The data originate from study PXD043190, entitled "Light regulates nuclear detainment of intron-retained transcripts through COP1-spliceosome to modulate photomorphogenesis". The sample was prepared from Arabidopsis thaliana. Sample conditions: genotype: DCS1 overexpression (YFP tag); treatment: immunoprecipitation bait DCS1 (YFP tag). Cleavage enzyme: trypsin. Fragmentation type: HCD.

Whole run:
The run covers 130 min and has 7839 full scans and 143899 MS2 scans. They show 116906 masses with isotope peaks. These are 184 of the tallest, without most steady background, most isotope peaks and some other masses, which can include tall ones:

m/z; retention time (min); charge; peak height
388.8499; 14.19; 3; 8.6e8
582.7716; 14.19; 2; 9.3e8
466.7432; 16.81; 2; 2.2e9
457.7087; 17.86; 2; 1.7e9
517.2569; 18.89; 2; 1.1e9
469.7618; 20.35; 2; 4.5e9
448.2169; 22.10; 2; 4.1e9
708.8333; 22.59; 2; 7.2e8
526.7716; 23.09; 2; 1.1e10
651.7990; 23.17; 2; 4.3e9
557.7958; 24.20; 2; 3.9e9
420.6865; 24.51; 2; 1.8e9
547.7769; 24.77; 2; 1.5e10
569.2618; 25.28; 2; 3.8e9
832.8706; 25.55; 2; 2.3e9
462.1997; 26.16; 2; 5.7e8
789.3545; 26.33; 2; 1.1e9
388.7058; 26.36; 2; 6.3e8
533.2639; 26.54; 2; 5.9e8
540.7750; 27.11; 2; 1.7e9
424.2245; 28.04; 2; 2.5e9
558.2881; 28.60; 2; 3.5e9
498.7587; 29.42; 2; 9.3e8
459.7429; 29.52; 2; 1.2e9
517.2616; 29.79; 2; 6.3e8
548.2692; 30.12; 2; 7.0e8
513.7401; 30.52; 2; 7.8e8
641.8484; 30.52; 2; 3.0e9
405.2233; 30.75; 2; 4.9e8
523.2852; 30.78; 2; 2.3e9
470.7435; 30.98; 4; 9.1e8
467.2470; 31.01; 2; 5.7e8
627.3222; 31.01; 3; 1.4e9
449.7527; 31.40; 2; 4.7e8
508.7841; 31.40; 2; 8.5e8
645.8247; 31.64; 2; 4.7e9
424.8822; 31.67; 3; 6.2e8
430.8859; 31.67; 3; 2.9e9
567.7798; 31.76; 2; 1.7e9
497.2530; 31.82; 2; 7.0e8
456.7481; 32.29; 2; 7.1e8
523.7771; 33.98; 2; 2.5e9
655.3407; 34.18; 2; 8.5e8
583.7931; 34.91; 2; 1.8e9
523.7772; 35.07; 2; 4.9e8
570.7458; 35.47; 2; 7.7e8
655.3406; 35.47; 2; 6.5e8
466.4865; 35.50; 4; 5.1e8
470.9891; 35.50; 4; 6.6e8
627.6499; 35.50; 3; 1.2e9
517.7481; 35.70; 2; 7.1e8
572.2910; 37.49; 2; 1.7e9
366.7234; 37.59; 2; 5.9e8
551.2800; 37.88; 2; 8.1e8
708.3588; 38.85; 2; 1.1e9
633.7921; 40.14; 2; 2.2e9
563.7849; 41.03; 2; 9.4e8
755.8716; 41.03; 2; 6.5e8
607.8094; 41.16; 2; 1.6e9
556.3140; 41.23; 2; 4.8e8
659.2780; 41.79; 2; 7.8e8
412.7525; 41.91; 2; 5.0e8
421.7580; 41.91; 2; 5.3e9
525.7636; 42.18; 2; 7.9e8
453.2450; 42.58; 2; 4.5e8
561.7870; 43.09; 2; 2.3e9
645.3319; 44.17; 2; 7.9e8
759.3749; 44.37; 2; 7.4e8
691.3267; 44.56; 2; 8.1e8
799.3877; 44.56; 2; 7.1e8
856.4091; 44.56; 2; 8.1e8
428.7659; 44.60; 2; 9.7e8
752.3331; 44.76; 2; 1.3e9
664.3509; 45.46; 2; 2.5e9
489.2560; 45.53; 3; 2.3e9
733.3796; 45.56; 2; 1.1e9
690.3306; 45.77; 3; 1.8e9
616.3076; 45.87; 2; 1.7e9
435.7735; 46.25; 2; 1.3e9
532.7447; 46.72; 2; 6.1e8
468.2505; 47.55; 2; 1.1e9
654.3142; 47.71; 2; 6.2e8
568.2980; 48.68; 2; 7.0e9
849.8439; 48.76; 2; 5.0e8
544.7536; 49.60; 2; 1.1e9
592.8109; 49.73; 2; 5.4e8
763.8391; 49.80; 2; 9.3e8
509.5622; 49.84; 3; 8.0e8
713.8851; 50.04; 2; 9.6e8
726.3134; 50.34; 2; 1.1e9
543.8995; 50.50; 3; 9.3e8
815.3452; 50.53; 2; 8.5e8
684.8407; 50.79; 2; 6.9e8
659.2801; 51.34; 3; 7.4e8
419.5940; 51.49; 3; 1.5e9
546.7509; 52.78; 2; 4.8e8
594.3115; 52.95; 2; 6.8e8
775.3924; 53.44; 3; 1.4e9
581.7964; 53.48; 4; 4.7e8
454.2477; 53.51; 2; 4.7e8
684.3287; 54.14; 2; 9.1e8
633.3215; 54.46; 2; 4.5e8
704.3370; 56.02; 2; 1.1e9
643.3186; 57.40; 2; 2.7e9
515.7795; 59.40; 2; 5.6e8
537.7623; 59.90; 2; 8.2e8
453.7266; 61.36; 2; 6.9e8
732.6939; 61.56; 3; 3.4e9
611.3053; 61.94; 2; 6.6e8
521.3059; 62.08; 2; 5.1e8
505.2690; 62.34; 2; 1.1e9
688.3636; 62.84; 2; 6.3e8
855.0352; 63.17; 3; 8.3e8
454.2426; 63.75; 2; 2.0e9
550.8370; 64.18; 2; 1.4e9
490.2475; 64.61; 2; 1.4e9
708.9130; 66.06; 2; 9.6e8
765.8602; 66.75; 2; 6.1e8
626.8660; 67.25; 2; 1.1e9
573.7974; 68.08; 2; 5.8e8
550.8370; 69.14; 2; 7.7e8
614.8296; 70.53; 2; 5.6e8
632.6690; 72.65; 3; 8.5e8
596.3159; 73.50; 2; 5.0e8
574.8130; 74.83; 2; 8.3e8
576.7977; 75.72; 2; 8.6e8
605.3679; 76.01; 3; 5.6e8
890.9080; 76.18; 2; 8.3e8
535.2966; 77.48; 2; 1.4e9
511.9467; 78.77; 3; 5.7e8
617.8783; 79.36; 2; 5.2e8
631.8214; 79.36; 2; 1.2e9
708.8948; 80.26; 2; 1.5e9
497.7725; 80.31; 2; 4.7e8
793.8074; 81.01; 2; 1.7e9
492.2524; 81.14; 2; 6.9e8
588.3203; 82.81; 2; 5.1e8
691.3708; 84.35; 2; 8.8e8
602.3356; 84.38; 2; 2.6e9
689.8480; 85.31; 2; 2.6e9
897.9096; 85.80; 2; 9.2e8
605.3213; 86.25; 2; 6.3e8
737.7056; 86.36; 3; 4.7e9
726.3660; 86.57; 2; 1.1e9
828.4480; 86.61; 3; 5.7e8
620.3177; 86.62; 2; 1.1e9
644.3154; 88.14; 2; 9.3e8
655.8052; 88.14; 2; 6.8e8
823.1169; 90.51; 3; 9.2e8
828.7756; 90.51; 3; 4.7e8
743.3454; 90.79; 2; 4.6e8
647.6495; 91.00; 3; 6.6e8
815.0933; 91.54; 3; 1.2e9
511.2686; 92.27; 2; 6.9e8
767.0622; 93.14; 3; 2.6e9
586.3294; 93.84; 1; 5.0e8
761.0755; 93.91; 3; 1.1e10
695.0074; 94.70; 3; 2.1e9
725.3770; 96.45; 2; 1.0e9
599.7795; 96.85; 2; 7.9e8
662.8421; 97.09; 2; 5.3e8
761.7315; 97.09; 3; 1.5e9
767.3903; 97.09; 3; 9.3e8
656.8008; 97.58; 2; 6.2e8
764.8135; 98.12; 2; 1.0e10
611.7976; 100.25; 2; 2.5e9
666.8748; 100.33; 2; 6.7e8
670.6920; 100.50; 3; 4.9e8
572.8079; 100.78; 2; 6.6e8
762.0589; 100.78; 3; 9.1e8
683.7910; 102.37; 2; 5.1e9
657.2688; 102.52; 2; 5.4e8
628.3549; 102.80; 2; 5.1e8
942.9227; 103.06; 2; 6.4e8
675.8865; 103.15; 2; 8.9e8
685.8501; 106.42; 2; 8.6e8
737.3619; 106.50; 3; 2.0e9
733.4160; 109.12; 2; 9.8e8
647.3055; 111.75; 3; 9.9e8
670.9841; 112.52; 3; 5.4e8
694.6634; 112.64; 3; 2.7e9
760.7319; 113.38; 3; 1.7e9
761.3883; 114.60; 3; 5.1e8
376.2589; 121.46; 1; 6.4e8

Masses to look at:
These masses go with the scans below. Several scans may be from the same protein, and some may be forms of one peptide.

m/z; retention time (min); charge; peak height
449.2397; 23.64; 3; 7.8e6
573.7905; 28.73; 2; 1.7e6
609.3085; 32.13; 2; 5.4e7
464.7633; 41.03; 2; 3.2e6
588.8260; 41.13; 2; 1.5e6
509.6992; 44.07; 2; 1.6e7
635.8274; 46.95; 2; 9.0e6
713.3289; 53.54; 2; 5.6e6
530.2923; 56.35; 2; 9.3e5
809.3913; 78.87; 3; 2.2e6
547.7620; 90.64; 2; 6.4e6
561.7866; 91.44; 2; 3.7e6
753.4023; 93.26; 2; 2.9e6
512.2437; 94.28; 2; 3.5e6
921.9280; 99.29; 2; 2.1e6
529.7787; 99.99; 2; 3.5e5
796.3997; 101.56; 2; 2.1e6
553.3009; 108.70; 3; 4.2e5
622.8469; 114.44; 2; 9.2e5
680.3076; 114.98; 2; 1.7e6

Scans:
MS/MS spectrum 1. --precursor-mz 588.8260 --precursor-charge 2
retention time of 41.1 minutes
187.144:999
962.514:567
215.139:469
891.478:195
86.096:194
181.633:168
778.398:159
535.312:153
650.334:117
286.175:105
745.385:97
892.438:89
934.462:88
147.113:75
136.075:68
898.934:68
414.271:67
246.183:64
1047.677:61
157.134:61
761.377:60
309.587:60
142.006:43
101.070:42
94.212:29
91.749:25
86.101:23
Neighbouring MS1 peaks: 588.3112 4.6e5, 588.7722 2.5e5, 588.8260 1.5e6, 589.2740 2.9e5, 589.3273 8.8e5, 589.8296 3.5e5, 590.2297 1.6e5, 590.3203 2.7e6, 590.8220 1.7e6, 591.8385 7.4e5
Peptide matches:
1) TIALQDSTTVK	99%
Source protein: Ras-related protein RABF1 (RABF1, Q9CB01)
Fragment matches:
mz,ion
147.113,y1
246.183,y2
535.312,y5
650.334,y6
778.398,y7
891.478,y8
962.514,y9
215.139,b2
286.175,b3
187.144,a2
86.096,immonium L/I
101.070,immonium Q

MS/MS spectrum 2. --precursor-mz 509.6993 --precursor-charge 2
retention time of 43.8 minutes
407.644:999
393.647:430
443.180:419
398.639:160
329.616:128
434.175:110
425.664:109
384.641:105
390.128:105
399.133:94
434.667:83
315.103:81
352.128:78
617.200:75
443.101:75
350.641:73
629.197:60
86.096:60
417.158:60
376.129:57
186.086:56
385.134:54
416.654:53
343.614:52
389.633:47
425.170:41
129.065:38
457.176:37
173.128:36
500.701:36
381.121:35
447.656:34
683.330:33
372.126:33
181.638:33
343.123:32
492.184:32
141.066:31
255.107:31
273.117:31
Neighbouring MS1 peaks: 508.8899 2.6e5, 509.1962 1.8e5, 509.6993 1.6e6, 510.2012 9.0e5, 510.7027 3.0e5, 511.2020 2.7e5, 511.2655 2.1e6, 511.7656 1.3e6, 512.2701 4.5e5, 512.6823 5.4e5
Peptide matches: no peptide assigned

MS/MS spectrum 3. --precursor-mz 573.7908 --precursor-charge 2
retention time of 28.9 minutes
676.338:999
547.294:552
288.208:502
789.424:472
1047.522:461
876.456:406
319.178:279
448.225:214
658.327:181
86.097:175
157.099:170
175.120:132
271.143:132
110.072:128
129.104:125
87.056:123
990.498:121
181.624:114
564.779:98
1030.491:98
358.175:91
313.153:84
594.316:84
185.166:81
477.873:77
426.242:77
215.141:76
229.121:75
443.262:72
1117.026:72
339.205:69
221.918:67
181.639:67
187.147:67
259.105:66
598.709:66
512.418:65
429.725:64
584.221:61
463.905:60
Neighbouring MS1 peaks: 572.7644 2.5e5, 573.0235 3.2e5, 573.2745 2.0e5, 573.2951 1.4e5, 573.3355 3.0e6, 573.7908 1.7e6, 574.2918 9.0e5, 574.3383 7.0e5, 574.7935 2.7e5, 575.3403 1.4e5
Peptide matches:
1) VGNSLEVEGSR	99%
Source protein: Protein DJ-1 homolog A (DJ1A, Q9FPF0)
Fragment matches:
mz,ion
175.120,y1
319.178,y3
448.225,y4
547.294,y5
676.338,y6
789.424,y7
876.456,y8
990.498,y9
1047.522,y10
157.099,b2
271.143,b3
358.175,b4
658.327,y6-H2O
429.725,y8-H2O(2+)
1030.491,y10-NH3
129.104,a2
229.121,internal-EV
259.105,internal-GNS
86.097,immonium L/I
87.056,immonium N

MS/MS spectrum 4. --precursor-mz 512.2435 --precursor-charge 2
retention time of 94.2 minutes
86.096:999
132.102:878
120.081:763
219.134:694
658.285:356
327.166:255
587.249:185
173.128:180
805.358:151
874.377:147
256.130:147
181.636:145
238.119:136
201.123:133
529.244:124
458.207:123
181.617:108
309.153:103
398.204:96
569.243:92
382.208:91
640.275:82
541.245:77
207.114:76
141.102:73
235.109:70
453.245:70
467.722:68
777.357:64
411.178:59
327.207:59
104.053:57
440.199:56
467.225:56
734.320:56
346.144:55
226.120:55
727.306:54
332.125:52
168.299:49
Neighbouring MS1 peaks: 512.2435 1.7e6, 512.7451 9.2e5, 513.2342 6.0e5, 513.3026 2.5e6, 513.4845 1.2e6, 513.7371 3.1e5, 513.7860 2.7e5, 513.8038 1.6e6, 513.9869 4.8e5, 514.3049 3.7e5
Peptide matches:
1) APGTAMEFSL	99%
Source protein: Protein DJ-1 homolog A (DJ1A, Q9FPF0)
Fragment matches:
mz,ion
132.102,y1
219.134,y2
226.120,b3
327.166,b4
398.204,b5
529.244,b6
658.285,b7
805.358,b8
201.123,y2-H2O
309.153,b4-H2O
640.275,b7-H2O
874.377,b9-H2O
141.102,a2
777.357,a8
207.114,internal-FS-CO
235.109,internal-FS
238.119,internal-PGT-H2O
256.130,internal-PGT
332.125,internal-AME
458.207,internal-PGTAM
587.249,internal-PGTAME
86.096,immonium L/I
104.053,immonium M
120.081,immonium F

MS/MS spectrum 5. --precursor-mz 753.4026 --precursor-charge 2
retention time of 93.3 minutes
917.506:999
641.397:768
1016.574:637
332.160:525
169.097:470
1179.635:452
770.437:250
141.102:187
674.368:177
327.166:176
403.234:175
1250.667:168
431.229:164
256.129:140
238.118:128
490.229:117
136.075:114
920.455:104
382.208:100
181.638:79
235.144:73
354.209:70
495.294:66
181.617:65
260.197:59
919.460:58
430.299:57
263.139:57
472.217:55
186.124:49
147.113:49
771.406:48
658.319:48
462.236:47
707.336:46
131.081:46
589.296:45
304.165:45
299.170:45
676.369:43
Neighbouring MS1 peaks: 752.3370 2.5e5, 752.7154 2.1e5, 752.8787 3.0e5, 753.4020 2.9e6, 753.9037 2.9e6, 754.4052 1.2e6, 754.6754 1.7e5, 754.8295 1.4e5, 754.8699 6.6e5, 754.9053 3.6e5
Peptide matches:
1) ASPAYVFEPNGLLK	99%
Source protein: Protein DJ-1 homolog A (DJ1A, Q9FPF0)
Fragment matches:
mz,ion
147.113,y1
260.197,y2
430.299,y4
641.397,y6
770.437,y7
917.506,y8
1016.574,y9
1179.635,y10
1250.667,y11
674.368,y12(2+)
256.129,b3
327.166,b4
490.229,b5
589.296,b6
238.118,b3-H2O
472.217,b5-H2O
131.081,a2
299.170,a4
462.236,a5
141.102,internal-PA-CO
169.097,internal-PA
235.144,internal-YV-CO
263.139,internal-YV
332.160,internal-PAY
382.208,internal-PNGL
431.229,internal-PAYV
495.294,internal-PNGLL
707.336,internal-PAYVFE
136.075,immonium Y

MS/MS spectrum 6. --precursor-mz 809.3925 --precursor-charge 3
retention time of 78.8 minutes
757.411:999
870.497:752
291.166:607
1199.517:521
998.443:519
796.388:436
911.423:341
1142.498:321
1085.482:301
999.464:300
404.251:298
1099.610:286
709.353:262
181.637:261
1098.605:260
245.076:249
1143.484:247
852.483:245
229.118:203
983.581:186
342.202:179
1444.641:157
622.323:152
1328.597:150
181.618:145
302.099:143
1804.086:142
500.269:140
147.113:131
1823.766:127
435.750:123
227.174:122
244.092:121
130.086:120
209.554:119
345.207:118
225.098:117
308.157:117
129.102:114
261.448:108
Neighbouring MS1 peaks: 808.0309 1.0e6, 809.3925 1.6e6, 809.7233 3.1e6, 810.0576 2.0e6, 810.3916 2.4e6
Peptide matches:
1) KEELGTVILDEGGSSDSSSMIGSK	99%
Source protein: HSR201 like protein (At4g15390, Q0WLD8)
Fragment matches:
mz,ion
147.113,y1
291.166,y3
404.251,y4
622.323,y6
709.353,y7
796.388,y8
911.423,y9
998.443,y10
1085.482,y11
1142.498,y12
1199.517,y13
500.269,b4
757.411,b7
870.497,b8
435.750,b8(2+)
983.581,b9
1098.605,b10
129.102,y1-H2O
130.086,y1-NH3
852.483,b8-H2O
227.174,internal-IL
229.118,internal-LD
244.092,internal-EGG
245.076,internal-DE
302.099,internal-DEG
342.202,internal-ILD
1099.610,b10+i

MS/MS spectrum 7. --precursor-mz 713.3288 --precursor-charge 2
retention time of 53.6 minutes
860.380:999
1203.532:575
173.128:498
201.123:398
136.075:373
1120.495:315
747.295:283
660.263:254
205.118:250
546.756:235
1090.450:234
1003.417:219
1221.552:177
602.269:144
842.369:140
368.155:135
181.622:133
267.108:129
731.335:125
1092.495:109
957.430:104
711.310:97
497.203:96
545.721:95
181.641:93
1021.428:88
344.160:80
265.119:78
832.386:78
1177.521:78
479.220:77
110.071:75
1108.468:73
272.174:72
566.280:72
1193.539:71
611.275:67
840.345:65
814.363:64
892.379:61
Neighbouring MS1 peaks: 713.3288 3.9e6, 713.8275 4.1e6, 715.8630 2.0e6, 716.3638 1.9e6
Peptide matches:
1) LSYETHEPYTVS	99%
Source protein: HSR201 like protein (At4g15390, Q0WLD8)
Fragment matches:
mz,ion
205.118,y2
566.280,y5
832.386,y7
201.123,b2
731.335,b6
860.380,b7
957.430,b8
479.220,b8(2+)
1120.495,b9
1221.552,b10
611.275,b10(2+)
842.369,b7-H2O
1203.532,b10-H2O
602.269,b10-H2O(2+)
173.128,a2
1092.495,a9
1193.539,a10
265.119,internal-YT
267.108,internal-HE
368.155,internal-ETH
497.203,internal-ETHE
110.071,immonium H
136.075,immonium Y

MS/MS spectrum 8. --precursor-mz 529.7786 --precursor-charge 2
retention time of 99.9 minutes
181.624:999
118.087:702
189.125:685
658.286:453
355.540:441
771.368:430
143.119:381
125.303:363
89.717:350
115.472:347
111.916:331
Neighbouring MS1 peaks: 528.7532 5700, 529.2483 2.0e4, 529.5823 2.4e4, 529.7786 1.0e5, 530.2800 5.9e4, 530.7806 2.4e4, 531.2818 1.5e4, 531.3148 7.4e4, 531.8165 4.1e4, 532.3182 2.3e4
Peptide matches:
1) WIGGEDIVAV	90%
Source protein: Alpha-glucan phosphorylase 1 (PHS1, Q9LIB2)
Fragment matches:
mz,ion
118.087,y1
189.125,y2
658.286,b6
771.368,b7

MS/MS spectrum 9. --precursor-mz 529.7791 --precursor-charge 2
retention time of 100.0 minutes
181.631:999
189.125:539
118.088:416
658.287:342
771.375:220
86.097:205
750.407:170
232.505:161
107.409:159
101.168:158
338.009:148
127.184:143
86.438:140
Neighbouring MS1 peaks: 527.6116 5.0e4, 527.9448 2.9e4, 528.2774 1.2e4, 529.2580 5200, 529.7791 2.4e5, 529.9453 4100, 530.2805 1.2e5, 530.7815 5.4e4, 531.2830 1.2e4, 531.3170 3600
The same precursor as scan 8 and at about the same time. Recurring here: scan 8's b6, b7, y1 and y2.
Peptide matches:
1) WIGGEDIVAV	85%
Source protein: Alpha-glucan phosphorylase 1 (PHS1, Q9LIB2)
Fragment matches:
mz,ion
118.088,y1
189.125,y2
658.287,b6
771.375,b7
86.097,immonium L/I

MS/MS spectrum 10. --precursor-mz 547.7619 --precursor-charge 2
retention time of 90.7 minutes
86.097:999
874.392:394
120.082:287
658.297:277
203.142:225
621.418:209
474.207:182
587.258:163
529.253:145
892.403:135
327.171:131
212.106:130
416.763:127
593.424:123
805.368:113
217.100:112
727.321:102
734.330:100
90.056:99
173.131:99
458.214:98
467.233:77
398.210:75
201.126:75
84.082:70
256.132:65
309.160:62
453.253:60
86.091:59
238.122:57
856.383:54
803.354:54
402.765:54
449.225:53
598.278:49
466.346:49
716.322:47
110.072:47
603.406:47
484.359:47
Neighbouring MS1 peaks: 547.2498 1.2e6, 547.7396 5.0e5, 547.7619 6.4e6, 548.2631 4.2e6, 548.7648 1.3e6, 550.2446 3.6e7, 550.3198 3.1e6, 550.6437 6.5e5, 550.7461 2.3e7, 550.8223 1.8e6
Against scan 4, the neutral mass is about 71.04 Da heavier. Recurring here: scan 4's b4, b5, b6, b7 and b8. Moved by the same mass: scan 4's y1 to 203.142 (y2 here).
Peptide matches:
1) APGTAMEFSLA	99%
Source protein: Protein DJ-1 homolog A (DJ1A, Q9FPF0)
Fragment matches:
mz,ion
90.056,y1
203.142,y2
327.171,b4
398.210,b5
529.253,b6
658.297,b7
805.368,b8
892.403,b9
309.160,b4-H2O
874.392,b9-H2O
173.131,internal-SL-CO
201.126,internal-SL
238.122,internal-PGT-H2O
256.132,internal-PGT
458.214,internal-PGTAM
587.258,internal-PGTAME
86.097,immonium L/I
120.082,immonium F

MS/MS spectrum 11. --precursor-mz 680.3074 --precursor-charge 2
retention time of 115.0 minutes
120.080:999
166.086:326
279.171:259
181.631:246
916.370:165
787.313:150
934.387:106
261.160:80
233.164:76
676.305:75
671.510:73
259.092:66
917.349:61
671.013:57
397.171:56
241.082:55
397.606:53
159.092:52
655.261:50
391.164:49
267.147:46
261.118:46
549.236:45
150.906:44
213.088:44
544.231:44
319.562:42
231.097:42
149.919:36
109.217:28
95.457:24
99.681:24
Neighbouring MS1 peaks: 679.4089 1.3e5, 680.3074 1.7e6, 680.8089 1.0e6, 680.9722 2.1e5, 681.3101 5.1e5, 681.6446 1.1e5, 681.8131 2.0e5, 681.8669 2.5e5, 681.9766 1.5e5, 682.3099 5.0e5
Peptide matches:
1) EEVGEENFFLF	99%
Source protein: Alpha-glucan phosphorylase 1 (PHS1, Q9LIB2) (or a close relative)
Fragment matches:
mz,ion
166.086,y1
279.171,y2
259.092,b2
544.231,b5
787.313,b7
934.387,b8
261.160,y2-H2O
241.082,b2-H2O
397.171,b4-H2O
655.261,b6-H2O
916.370,b8-H2O
917.349,b8-NH3
231.097,a2
391.164,internal-ENF
120.080,immonium F

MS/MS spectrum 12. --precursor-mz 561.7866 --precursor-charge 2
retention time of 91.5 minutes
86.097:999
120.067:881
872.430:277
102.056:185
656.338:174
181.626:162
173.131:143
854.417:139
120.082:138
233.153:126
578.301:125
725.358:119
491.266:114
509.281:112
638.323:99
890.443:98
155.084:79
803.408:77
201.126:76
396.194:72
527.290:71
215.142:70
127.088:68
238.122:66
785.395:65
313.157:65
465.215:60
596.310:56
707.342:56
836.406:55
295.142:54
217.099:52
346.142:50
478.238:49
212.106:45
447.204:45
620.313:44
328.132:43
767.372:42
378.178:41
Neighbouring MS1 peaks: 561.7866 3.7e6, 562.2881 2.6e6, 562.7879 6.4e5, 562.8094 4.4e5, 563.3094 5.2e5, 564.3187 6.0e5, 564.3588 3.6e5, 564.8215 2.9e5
Peptide matches:
1) GPGTTIEFSIT	99%
Source protein: Protein DJ-1 homolog A (DJ1A, Q9FPF0)
Fragment matches:
mz,ion
120.067,y1
233.153,y2
596.310,y5
155.084,b2
212.106,b3
313.157,b4
527.290,b6
656.338,b7
803.408,b8
890.443,b9
102.056,y1-H2O
215.142,y2-H2O
295.142,b4-H2O
396.194,b5-H2O
509.281,b6-H2O
638.323,b7-H2O
785.395,b8-H2O
872.430,b9-H2O
127.088,a2
173.131,internal-SI-CO
201.126,internal-SI
86.097,immonium L/I
120.082,immonium F

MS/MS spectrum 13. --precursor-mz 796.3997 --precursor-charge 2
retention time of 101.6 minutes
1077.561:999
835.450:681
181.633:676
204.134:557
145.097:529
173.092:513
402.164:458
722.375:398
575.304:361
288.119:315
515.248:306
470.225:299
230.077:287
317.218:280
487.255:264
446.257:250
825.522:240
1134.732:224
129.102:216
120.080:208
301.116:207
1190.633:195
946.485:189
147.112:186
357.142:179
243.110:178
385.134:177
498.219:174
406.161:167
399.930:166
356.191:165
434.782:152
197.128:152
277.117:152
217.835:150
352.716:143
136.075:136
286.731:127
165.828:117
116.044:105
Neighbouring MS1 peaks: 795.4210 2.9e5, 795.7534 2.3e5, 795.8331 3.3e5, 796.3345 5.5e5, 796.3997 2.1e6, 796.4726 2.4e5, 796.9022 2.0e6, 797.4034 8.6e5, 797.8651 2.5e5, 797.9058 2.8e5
Peptide matches:
1) TADNINQLFEEIGK	99%
Source protein: Ras-related protein RABF1 (RABF1, Q9CB01)
Fragment matches:
mz,ion
147.112,y1
204.134,y2
317.218,y3
446.257,y4
575.304,y5
722.375,y6
835.450,y7
1077.561,y9
1190.633,y10
173.092,b2
288.119,b3
402.164,b4
515.248,b5
129.102,y1-H2O
946.485,y8-NH3
385.134,b4-NH3
498.219,b5-NH3
145.097,a2
230.077,internal-DN
243.110,internal-NQ
277.117,internal-FE
301.116,internal-ADN
356.191,internal-INQ
406.161,internal-FEE
120.080,immonium F

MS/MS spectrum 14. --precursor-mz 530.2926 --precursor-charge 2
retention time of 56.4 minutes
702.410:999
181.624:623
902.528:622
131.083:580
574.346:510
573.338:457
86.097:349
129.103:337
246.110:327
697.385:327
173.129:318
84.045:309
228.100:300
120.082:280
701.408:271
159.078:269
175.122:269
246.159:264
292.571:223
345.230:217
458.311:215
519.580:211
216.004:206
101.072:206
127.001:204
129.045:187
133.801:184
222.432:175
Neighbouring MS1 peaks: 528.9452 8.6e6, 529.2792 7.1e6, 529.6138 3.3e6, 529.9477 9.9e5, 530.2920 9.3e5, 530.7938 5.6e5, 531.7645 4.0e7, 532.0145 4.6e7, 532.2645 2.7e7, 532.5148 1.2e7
Peptide matches:
1) SASLQDIVAR	99%
Source protein: Alpha-glucan phosphorylase 1 (PHS1, Q9LIB2)
Fragment matches:
mz,ion
175.122,y1
246.159,y2
345.230,y3
458.311,y4
573.338,y5
701.408,y6
159.078,b2
246.110,b3
228.100,b3-H2O
131.083,a2
84.045,immonium Q-NH3
86.097,immonium L/I
101.072,immonium Q

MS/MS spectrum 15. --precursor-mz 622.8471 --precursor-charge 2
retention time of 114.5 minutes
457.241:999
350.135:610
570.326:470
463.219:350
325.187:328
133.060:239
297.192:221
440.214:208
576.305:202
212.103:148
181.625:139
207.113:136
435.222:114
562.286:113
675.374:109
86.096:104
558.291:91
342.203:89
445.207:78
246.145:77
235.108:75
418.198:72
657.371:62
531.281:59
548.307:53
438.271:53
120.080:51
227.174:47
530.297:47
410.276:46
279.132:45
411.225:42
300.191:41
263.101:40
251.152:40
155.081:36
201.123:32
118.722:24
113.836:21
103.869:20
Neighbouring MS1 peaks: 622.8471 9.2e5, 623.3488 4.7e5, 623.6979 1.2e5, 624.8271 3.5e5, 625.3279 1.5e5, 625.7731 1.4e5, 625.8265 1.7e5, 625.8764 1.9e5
Peptide matches:
1) SFDLIVLPGGLN	99%
Source protein: Protein DJ-1 homolog A (DJ1A, Q9FPF0)
Fragment matches:
mz,ion
133.060,y1
246.145,y2
457.241,y5
570.326,y6
235.108,b2
350.135,b3
463.219,b4
576.305,b5
675.374,b6
440.214,y5-NH3
445.207,b4-H2O
558.291,b5-H2O
207.113,a2
435.222,a4
548.307,a5
155.081,internal-PG
212.103,internal-PGG
227.174,internal-LI
263.101,internal-FD
325.187,internal-LPGG
342.203,internal-DLI
86.096,immonium L/I
120.080,immonium F

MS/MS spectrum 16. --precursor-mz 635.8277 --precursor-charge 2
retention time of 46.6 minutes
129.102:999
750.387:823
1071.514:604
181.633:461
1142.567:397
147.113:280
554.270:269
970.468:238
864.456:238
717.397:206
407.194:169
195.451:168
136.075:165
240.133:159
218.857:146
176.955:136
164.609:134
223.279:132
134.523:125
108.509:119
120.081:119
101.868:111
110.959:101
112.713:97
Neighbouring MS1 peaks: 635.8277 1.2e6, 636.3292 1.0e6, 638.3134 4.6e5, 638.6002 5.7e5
Peptide matches:
1) KATGYPVFMEK	99%
Source protein: Protein DJ-1 homolog A (DJ1A, Q9FPF0)
Fragment matches:
mz,ion
147.113,y1
407.194,y3
554.270,y4
750.387,y6
970.468,y8
1071.514,y9
1142.567,y10
717.397,b7
864.456,b8
129.102,y1-H2O
120.081,immonium F
136.075,immonium Y

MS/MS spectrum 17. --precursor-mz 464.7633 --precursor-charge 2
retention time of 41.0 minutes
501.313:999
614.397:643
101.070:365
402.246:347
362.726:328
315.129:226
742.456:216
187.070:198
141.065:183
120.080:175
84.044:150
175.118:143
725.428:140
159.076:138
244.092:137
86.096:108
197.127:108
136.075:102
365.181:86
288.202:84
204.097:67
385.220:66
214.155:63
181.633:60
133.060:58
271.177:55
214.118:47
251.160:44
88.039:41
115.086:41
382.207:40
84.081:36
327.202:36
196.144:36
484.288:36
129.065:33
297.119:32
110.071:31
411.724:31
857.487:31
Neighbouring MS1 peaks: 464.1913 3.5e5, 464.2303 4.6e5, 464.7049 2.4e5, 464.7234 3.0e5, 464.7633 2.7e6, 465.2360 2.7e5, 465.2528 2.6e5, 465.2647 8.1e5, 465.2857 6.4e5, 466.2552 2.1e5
Peptide matches:
1) ADQIVNLR	99%
Source protein: Alpha-glucan phosphorylase 1 (PHS1, Q9LIB2)
Fragment matches:
mz,ion
175.118,y1
288.202,y2
402.246,y3
501.313,y4
251.160,y4(2+)
614.397,y5
742.456,y6
857.487,y7
187.070,b2
315.129,b3
271.177,y2-NH3
385.220,y3-NH3
484.288,y4-NH3
725.428,y6-NH3
297.119,b3-H2O
159.076,a2
214.118,internal-VN
244.092,internal-DQ
327.202,internal-IVN
84.044,immonium Q-NH3
86.096,immonium L/I
88.039,immonium D
101.070,immonium Q

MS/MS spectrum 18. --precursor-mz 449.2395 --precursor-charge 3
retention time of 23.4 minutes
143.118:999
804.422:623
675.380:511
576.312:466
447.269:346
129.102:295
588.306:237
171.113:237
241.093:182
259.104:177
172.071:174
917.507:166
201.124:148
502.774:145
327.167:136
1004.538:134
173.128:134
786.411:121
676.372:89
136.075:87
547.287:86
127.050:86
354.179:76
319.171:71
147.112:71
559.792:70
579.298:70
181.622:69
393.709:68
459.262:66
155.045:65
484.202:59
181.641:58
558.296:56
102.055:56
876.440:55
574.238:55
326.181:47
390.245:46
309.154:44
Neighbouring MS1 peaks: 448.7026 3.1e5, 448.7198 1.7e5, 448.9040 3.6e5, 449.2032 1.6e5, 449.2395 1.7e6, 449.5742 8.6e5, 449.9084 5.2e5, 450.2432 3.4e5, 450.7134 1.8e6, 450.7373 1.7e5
Peptide matches:
1) AVGNSLEVEGSRK	99%
Source protein: Protein DJ-1 homolog A (DJ1A, Q9FPF0)
Fragment matches:
mz,ion
147.112,y1
390.245,y3
447.269,y4
576.312,y5
675.380,y6
804.422,y7
917.507,y8
459.262,y8(2+)
1004.538,y9
502.774,y9(2+)
559.792,y10(2+)
588.306,y11(2+)
171.113,b2
129.102,y1-H2O
558.296,y5-H2O
786.411,y7-H2O
393.709,y7-H2O(2+)
579.298,y11-H2O(2+)
143.118,a2
172.071,internal-GN
173.128,internal-SL-CO
201.124,internal-SL
241.093,internal-GNS-H2O
259.104,internal-GNS
102.055,immonium E

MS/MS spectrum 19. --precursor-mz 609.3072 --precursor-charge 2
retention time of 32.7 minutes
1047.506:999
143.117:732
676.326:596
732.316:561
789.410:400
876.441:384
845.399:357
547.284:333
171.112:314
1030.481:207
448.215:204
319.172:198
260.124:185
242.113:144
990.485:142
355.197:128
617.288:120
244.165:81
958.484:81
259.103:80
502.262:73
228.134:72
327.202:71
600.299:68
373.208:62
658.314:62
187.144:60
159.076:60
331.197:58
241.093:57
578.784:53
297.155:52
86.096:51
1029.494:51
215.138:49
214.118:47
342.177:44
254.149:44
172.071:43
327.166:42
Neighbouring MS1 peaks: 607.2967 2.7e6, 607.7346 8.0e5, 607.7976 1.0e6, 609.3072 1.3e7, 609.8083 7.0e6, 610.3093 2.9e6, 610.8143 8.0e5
Compared with scan 3, this peptide measures about 71.03 Da heavier. Shared peaks include scan 3's y3, y4, y5, y6, y7, y8, y9 and y10. Shifted by that mass: scan 3's b2 to 228.134 (b3 here), b3 to 342.177 (b4 here).
Peptide matches:
1) AVGNSLEVEGSR	99%
Source protein: Protein DJ-1 homolog A (DJ1A, Q9FPF0)
Fragment matches:
mz,ion
319.172,y3
448.215,y4
547.284,y5
676.326,y6
789.410,y7
876.441,y8
990.485,y9
1047.506,y10
171.112,b2
228.134,b3
342.177,b4
658.314,y6-H2O
1029.494,y10-H2O
1030.481,y10-NH3
143.117,a2
600.299,p-H2O(2+)
172.071,internal-GN
241.093,internal-GNS-H2O
259.103,internal-GNS
86.096,immonium L/I

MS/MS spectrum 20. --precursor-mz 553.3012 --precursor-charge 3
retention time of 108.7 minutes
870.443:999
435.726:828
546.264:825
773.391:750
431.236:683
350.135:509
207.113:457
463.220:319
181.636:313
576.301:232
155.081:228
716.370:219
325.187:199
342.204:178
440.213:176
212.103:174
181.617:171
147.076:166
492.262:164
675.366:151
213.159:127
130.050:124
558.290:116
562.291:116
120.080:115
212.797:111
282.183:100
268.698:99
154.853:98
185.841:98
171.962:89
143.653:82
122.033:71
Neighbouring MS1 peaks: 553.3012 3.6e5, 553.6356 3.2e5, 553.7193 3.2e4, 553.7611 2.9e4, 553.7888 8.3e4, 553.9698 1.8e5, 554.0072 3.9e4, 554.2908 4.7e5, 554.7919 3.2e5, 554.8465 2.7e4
Relative to scan 15, this peptide measures about 413.20 Da heavier. Shared peaks include scan 15's b3, b4, b5 and b6. Shifted by that mass: that scan's y1 to 546.264 (y5 here), y5 to 870.443 (y9 here).
Peptide matches:
1) SFDLIVLPGGLN(deam)GAQR	99%
Source protein: Protein DJ-1 homolog A (DJ1A, Q9FPF0)
Fragment matches:
mz,ion
431.236,y4
546.264,y5
716.370,y7
773.391,y8
870.443,y9
435.726,y9(2+)
492.262,y10(2+)
350.135,b3
463.220,b4
576.301,b5
675.366,b6
558.290,b5-H2O
207.113,a2
155.081,internal-PG
212.103,internal-PGG
213.159,internal-IV
325.187,internal-LPGG
342.204,internal-DLI
440.213,internal-PGGLN(deam)
120.080,immonium F

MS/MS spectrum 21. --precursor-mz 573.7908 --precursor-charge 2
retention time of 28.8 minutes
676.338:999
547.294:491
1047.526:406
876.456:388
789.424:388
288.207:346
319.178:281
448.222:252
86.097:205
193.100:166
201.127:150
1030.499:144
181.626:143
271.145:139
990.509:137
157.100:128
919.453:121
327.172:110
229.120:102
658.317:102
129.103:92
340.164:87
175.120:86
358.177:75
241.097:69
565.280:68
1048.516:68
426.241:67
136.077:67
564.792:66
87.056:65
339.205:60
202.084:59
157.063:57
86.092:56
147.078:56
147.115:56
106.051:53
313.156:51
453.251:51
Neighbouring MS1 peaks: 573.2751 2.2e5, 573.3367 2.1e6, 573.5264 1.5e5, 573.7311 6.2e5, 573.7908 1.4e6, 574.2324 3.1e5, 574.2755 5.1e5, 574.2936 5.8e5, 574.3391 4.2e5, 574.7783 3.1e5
The same precursor as scan 3 and at about the same time. The peaks in common include scan 3's y3, y4, y5, y6, y7, y8, y9 and y10.
Peptide matches:
1) VGNSLEVEGSR	99%
Source protein: Protein DJ-1 homolog A (DJ1A, Q9FPF0)
Fragment matches:
mz,ion
175.120,y1
319.178,y3
448.222,y4
547.294,y5
676.338,y6
789.424,y7
876.456,y8
990.509,y9
1047.526,y10
157.100,b2
271.145,b3
358.177,b4
1030.499,y10-NH3
340.164,b4-H2O
453.251,b5-H2O
129.103,a2
564.792,p-H2O(2+)
201.127,internal-SL
202.084,internal-NS
229.120,internal-EV
86.097,immonium L/I
87.056,immonium N

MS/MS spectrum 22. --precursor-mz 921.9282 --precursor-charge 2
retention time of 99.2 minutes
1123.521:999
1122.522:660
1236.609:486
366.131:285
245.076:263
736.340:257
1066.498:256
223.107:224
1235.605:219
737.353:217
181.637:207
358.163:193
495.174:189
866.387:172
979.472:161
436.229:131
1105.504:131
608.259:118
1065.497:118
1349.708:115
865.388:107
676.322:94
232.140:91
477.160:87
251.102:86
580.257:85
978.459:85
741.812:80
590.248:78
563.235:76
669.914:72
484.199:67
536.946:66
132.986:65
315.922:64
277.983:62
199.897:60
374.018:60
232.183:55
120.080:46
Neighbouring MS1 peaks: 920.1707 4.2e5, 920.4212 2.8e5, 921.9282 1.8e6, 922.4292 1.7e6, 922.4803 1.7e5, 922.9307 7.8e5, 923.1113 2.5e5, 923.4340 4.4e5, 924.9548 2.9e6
Peptide matches:
1) SYDELIGSLEGNEGFGR	99%
Source protein: Alpha-glucan phosphorylase 1 (PHS1, Q9LIB2)
Fragment matches:
mz,ion
232.140,y2
436.229,y4
736.340,y7
1065.497,y10
1122.522,y11
1235.605,y12
251.102,b2
366.131,b3
495.174,b4
608.259,b5
865.388,b8
1105.504,y11-NH3
477.160,b4-H2O
590.248,b5-H2O
223.107,a2
245.076,internal-DE
358.163,internal-DEL
120.080,immonium F

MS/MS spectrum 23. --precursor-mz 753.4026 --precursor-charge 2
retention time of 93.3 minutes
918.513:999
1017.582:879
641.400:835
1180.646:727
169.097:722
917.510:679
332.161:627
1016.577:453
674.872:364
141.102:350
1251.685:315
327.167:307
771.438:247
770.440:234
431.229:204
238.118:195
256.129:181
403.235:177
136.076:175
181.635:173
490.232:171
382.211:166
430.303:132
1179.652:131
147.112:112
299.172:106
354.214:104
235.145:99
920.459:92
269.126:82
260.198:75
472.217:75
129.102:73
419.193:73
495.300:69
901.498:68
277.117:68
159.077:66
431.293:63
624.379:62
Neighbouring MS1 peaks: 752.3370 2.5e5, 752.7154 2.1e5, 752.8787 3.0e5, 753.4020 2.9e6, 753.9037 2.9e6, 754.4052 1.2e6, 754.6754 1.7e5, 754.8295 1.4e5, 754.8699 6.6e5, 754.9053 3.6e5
Same precursor as scan 5 and at about the same time. Shared peaks include that scan's y1, y2, y4, y6, y7, y8, y9 and y10.
Peptide matches:
1) ASPAYVFEPNGLLK	99%
Source protein: Protein DJ-1 homolog A (DJ1A, Q9FPF0)
Fragment matches:
mz,ion
147.112,y1
260.198,y2
430.303,y4
641.400,y6
770.440,y7
917.510,y8
1016.577,y9
1179.652,y10
159.077,b2
256.129,b3
327.167,b4
490.232,b5
129.102,y1-H2O
624.379,y6-NH3
238.118,b3-H2O
472.217,b5-H2O
299.172,a4
269.126,internal-PNG
332.161,internal-PAY
382.211,internal-PNGL
419.193,internal-SPAY
431.229,internal-PAYV
136.076,immonium Y

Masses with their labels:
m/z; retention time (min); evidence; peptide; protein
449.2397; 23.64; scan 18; AVGNSLEVEGSRK; DJ1A
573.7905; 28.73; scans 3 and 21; VGNSLEVEGSR; DJ1A
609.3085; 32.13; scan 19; AVGNSLEVEGSR; DJ1A
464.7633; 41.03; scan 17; ADQIVNLR; PHS1
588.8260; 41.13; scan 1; TIALQDSTTVK; RABF1
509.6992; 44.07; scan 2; unassigned; -
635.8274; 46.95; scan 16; KATGYPVFMEK; DJ1A
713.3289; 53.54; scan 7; LSYETHEPYTVS; HSR201 like protein (Q0WLD8)
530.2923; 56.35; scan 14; SASLQDIVAR; PHS1
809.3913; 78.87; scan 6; KEELGTVILDEGGSSDSSSMIGSK; HSR201 like protein (Q0WLD8)
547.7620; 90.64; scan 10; APGTAMEFSLA; DJ1A
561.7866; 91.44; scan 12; GPGTTIEFSIT; DJ1A
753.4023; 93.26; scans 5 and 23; ASPAYVFEPNGLLK; DJ1A
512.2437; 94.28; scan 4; APGTAMEFSL; DJ1A
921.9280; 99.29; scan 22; SYDELIGSLEGNEGFGR; PHS1
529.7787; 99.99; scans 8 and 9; WIGGEDIVAV; PHS1
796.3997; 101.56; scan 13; TADNINQLFEEIGK; RABF1
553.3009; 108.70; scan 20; SFDLIVLPGGLN(deam)GAQR; DJ1A
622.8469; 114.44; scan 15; SFDLIVLPGGLN; DJ1A
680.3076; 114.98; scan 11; EEVGEENFFLF; PHS1 (or a close relative)

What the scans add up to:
- Scans 1 and 13: 2 peptides of Ras-related protein RABF1 (RABF1, Q9CB01). These scans cover residues 74-84 and 180-193 of its 202 residues.
- Scans 3, 4, 5, 10, 12, 15, 16, 18, 19, 20, 21 and 23: 10 peptides of Protein DJ-1 homolog A (DJ1A, Q9FPF0). These scans cover residues 124-134, 158-168, 245-257, 273-288, 314-327 and 362-372 of its 392 residues.
- Scans 6 and 7: 2 peptides of HSR201 like protein (At4g15390, Q0WLD8). These scans cover residues 337-360 and 372-383 of its 458 residues.
- Scans 8, 9, 11, 14, 17 and 22: 5 peptides of Alpha-glucan phosphorylase 1 (PHS1, Q9LIB2). These scans cover residues 285-294, 372-381, 829-839, 843-850 and 880-896 of its 962 residues. 1 of the peptides could also come from a close relative.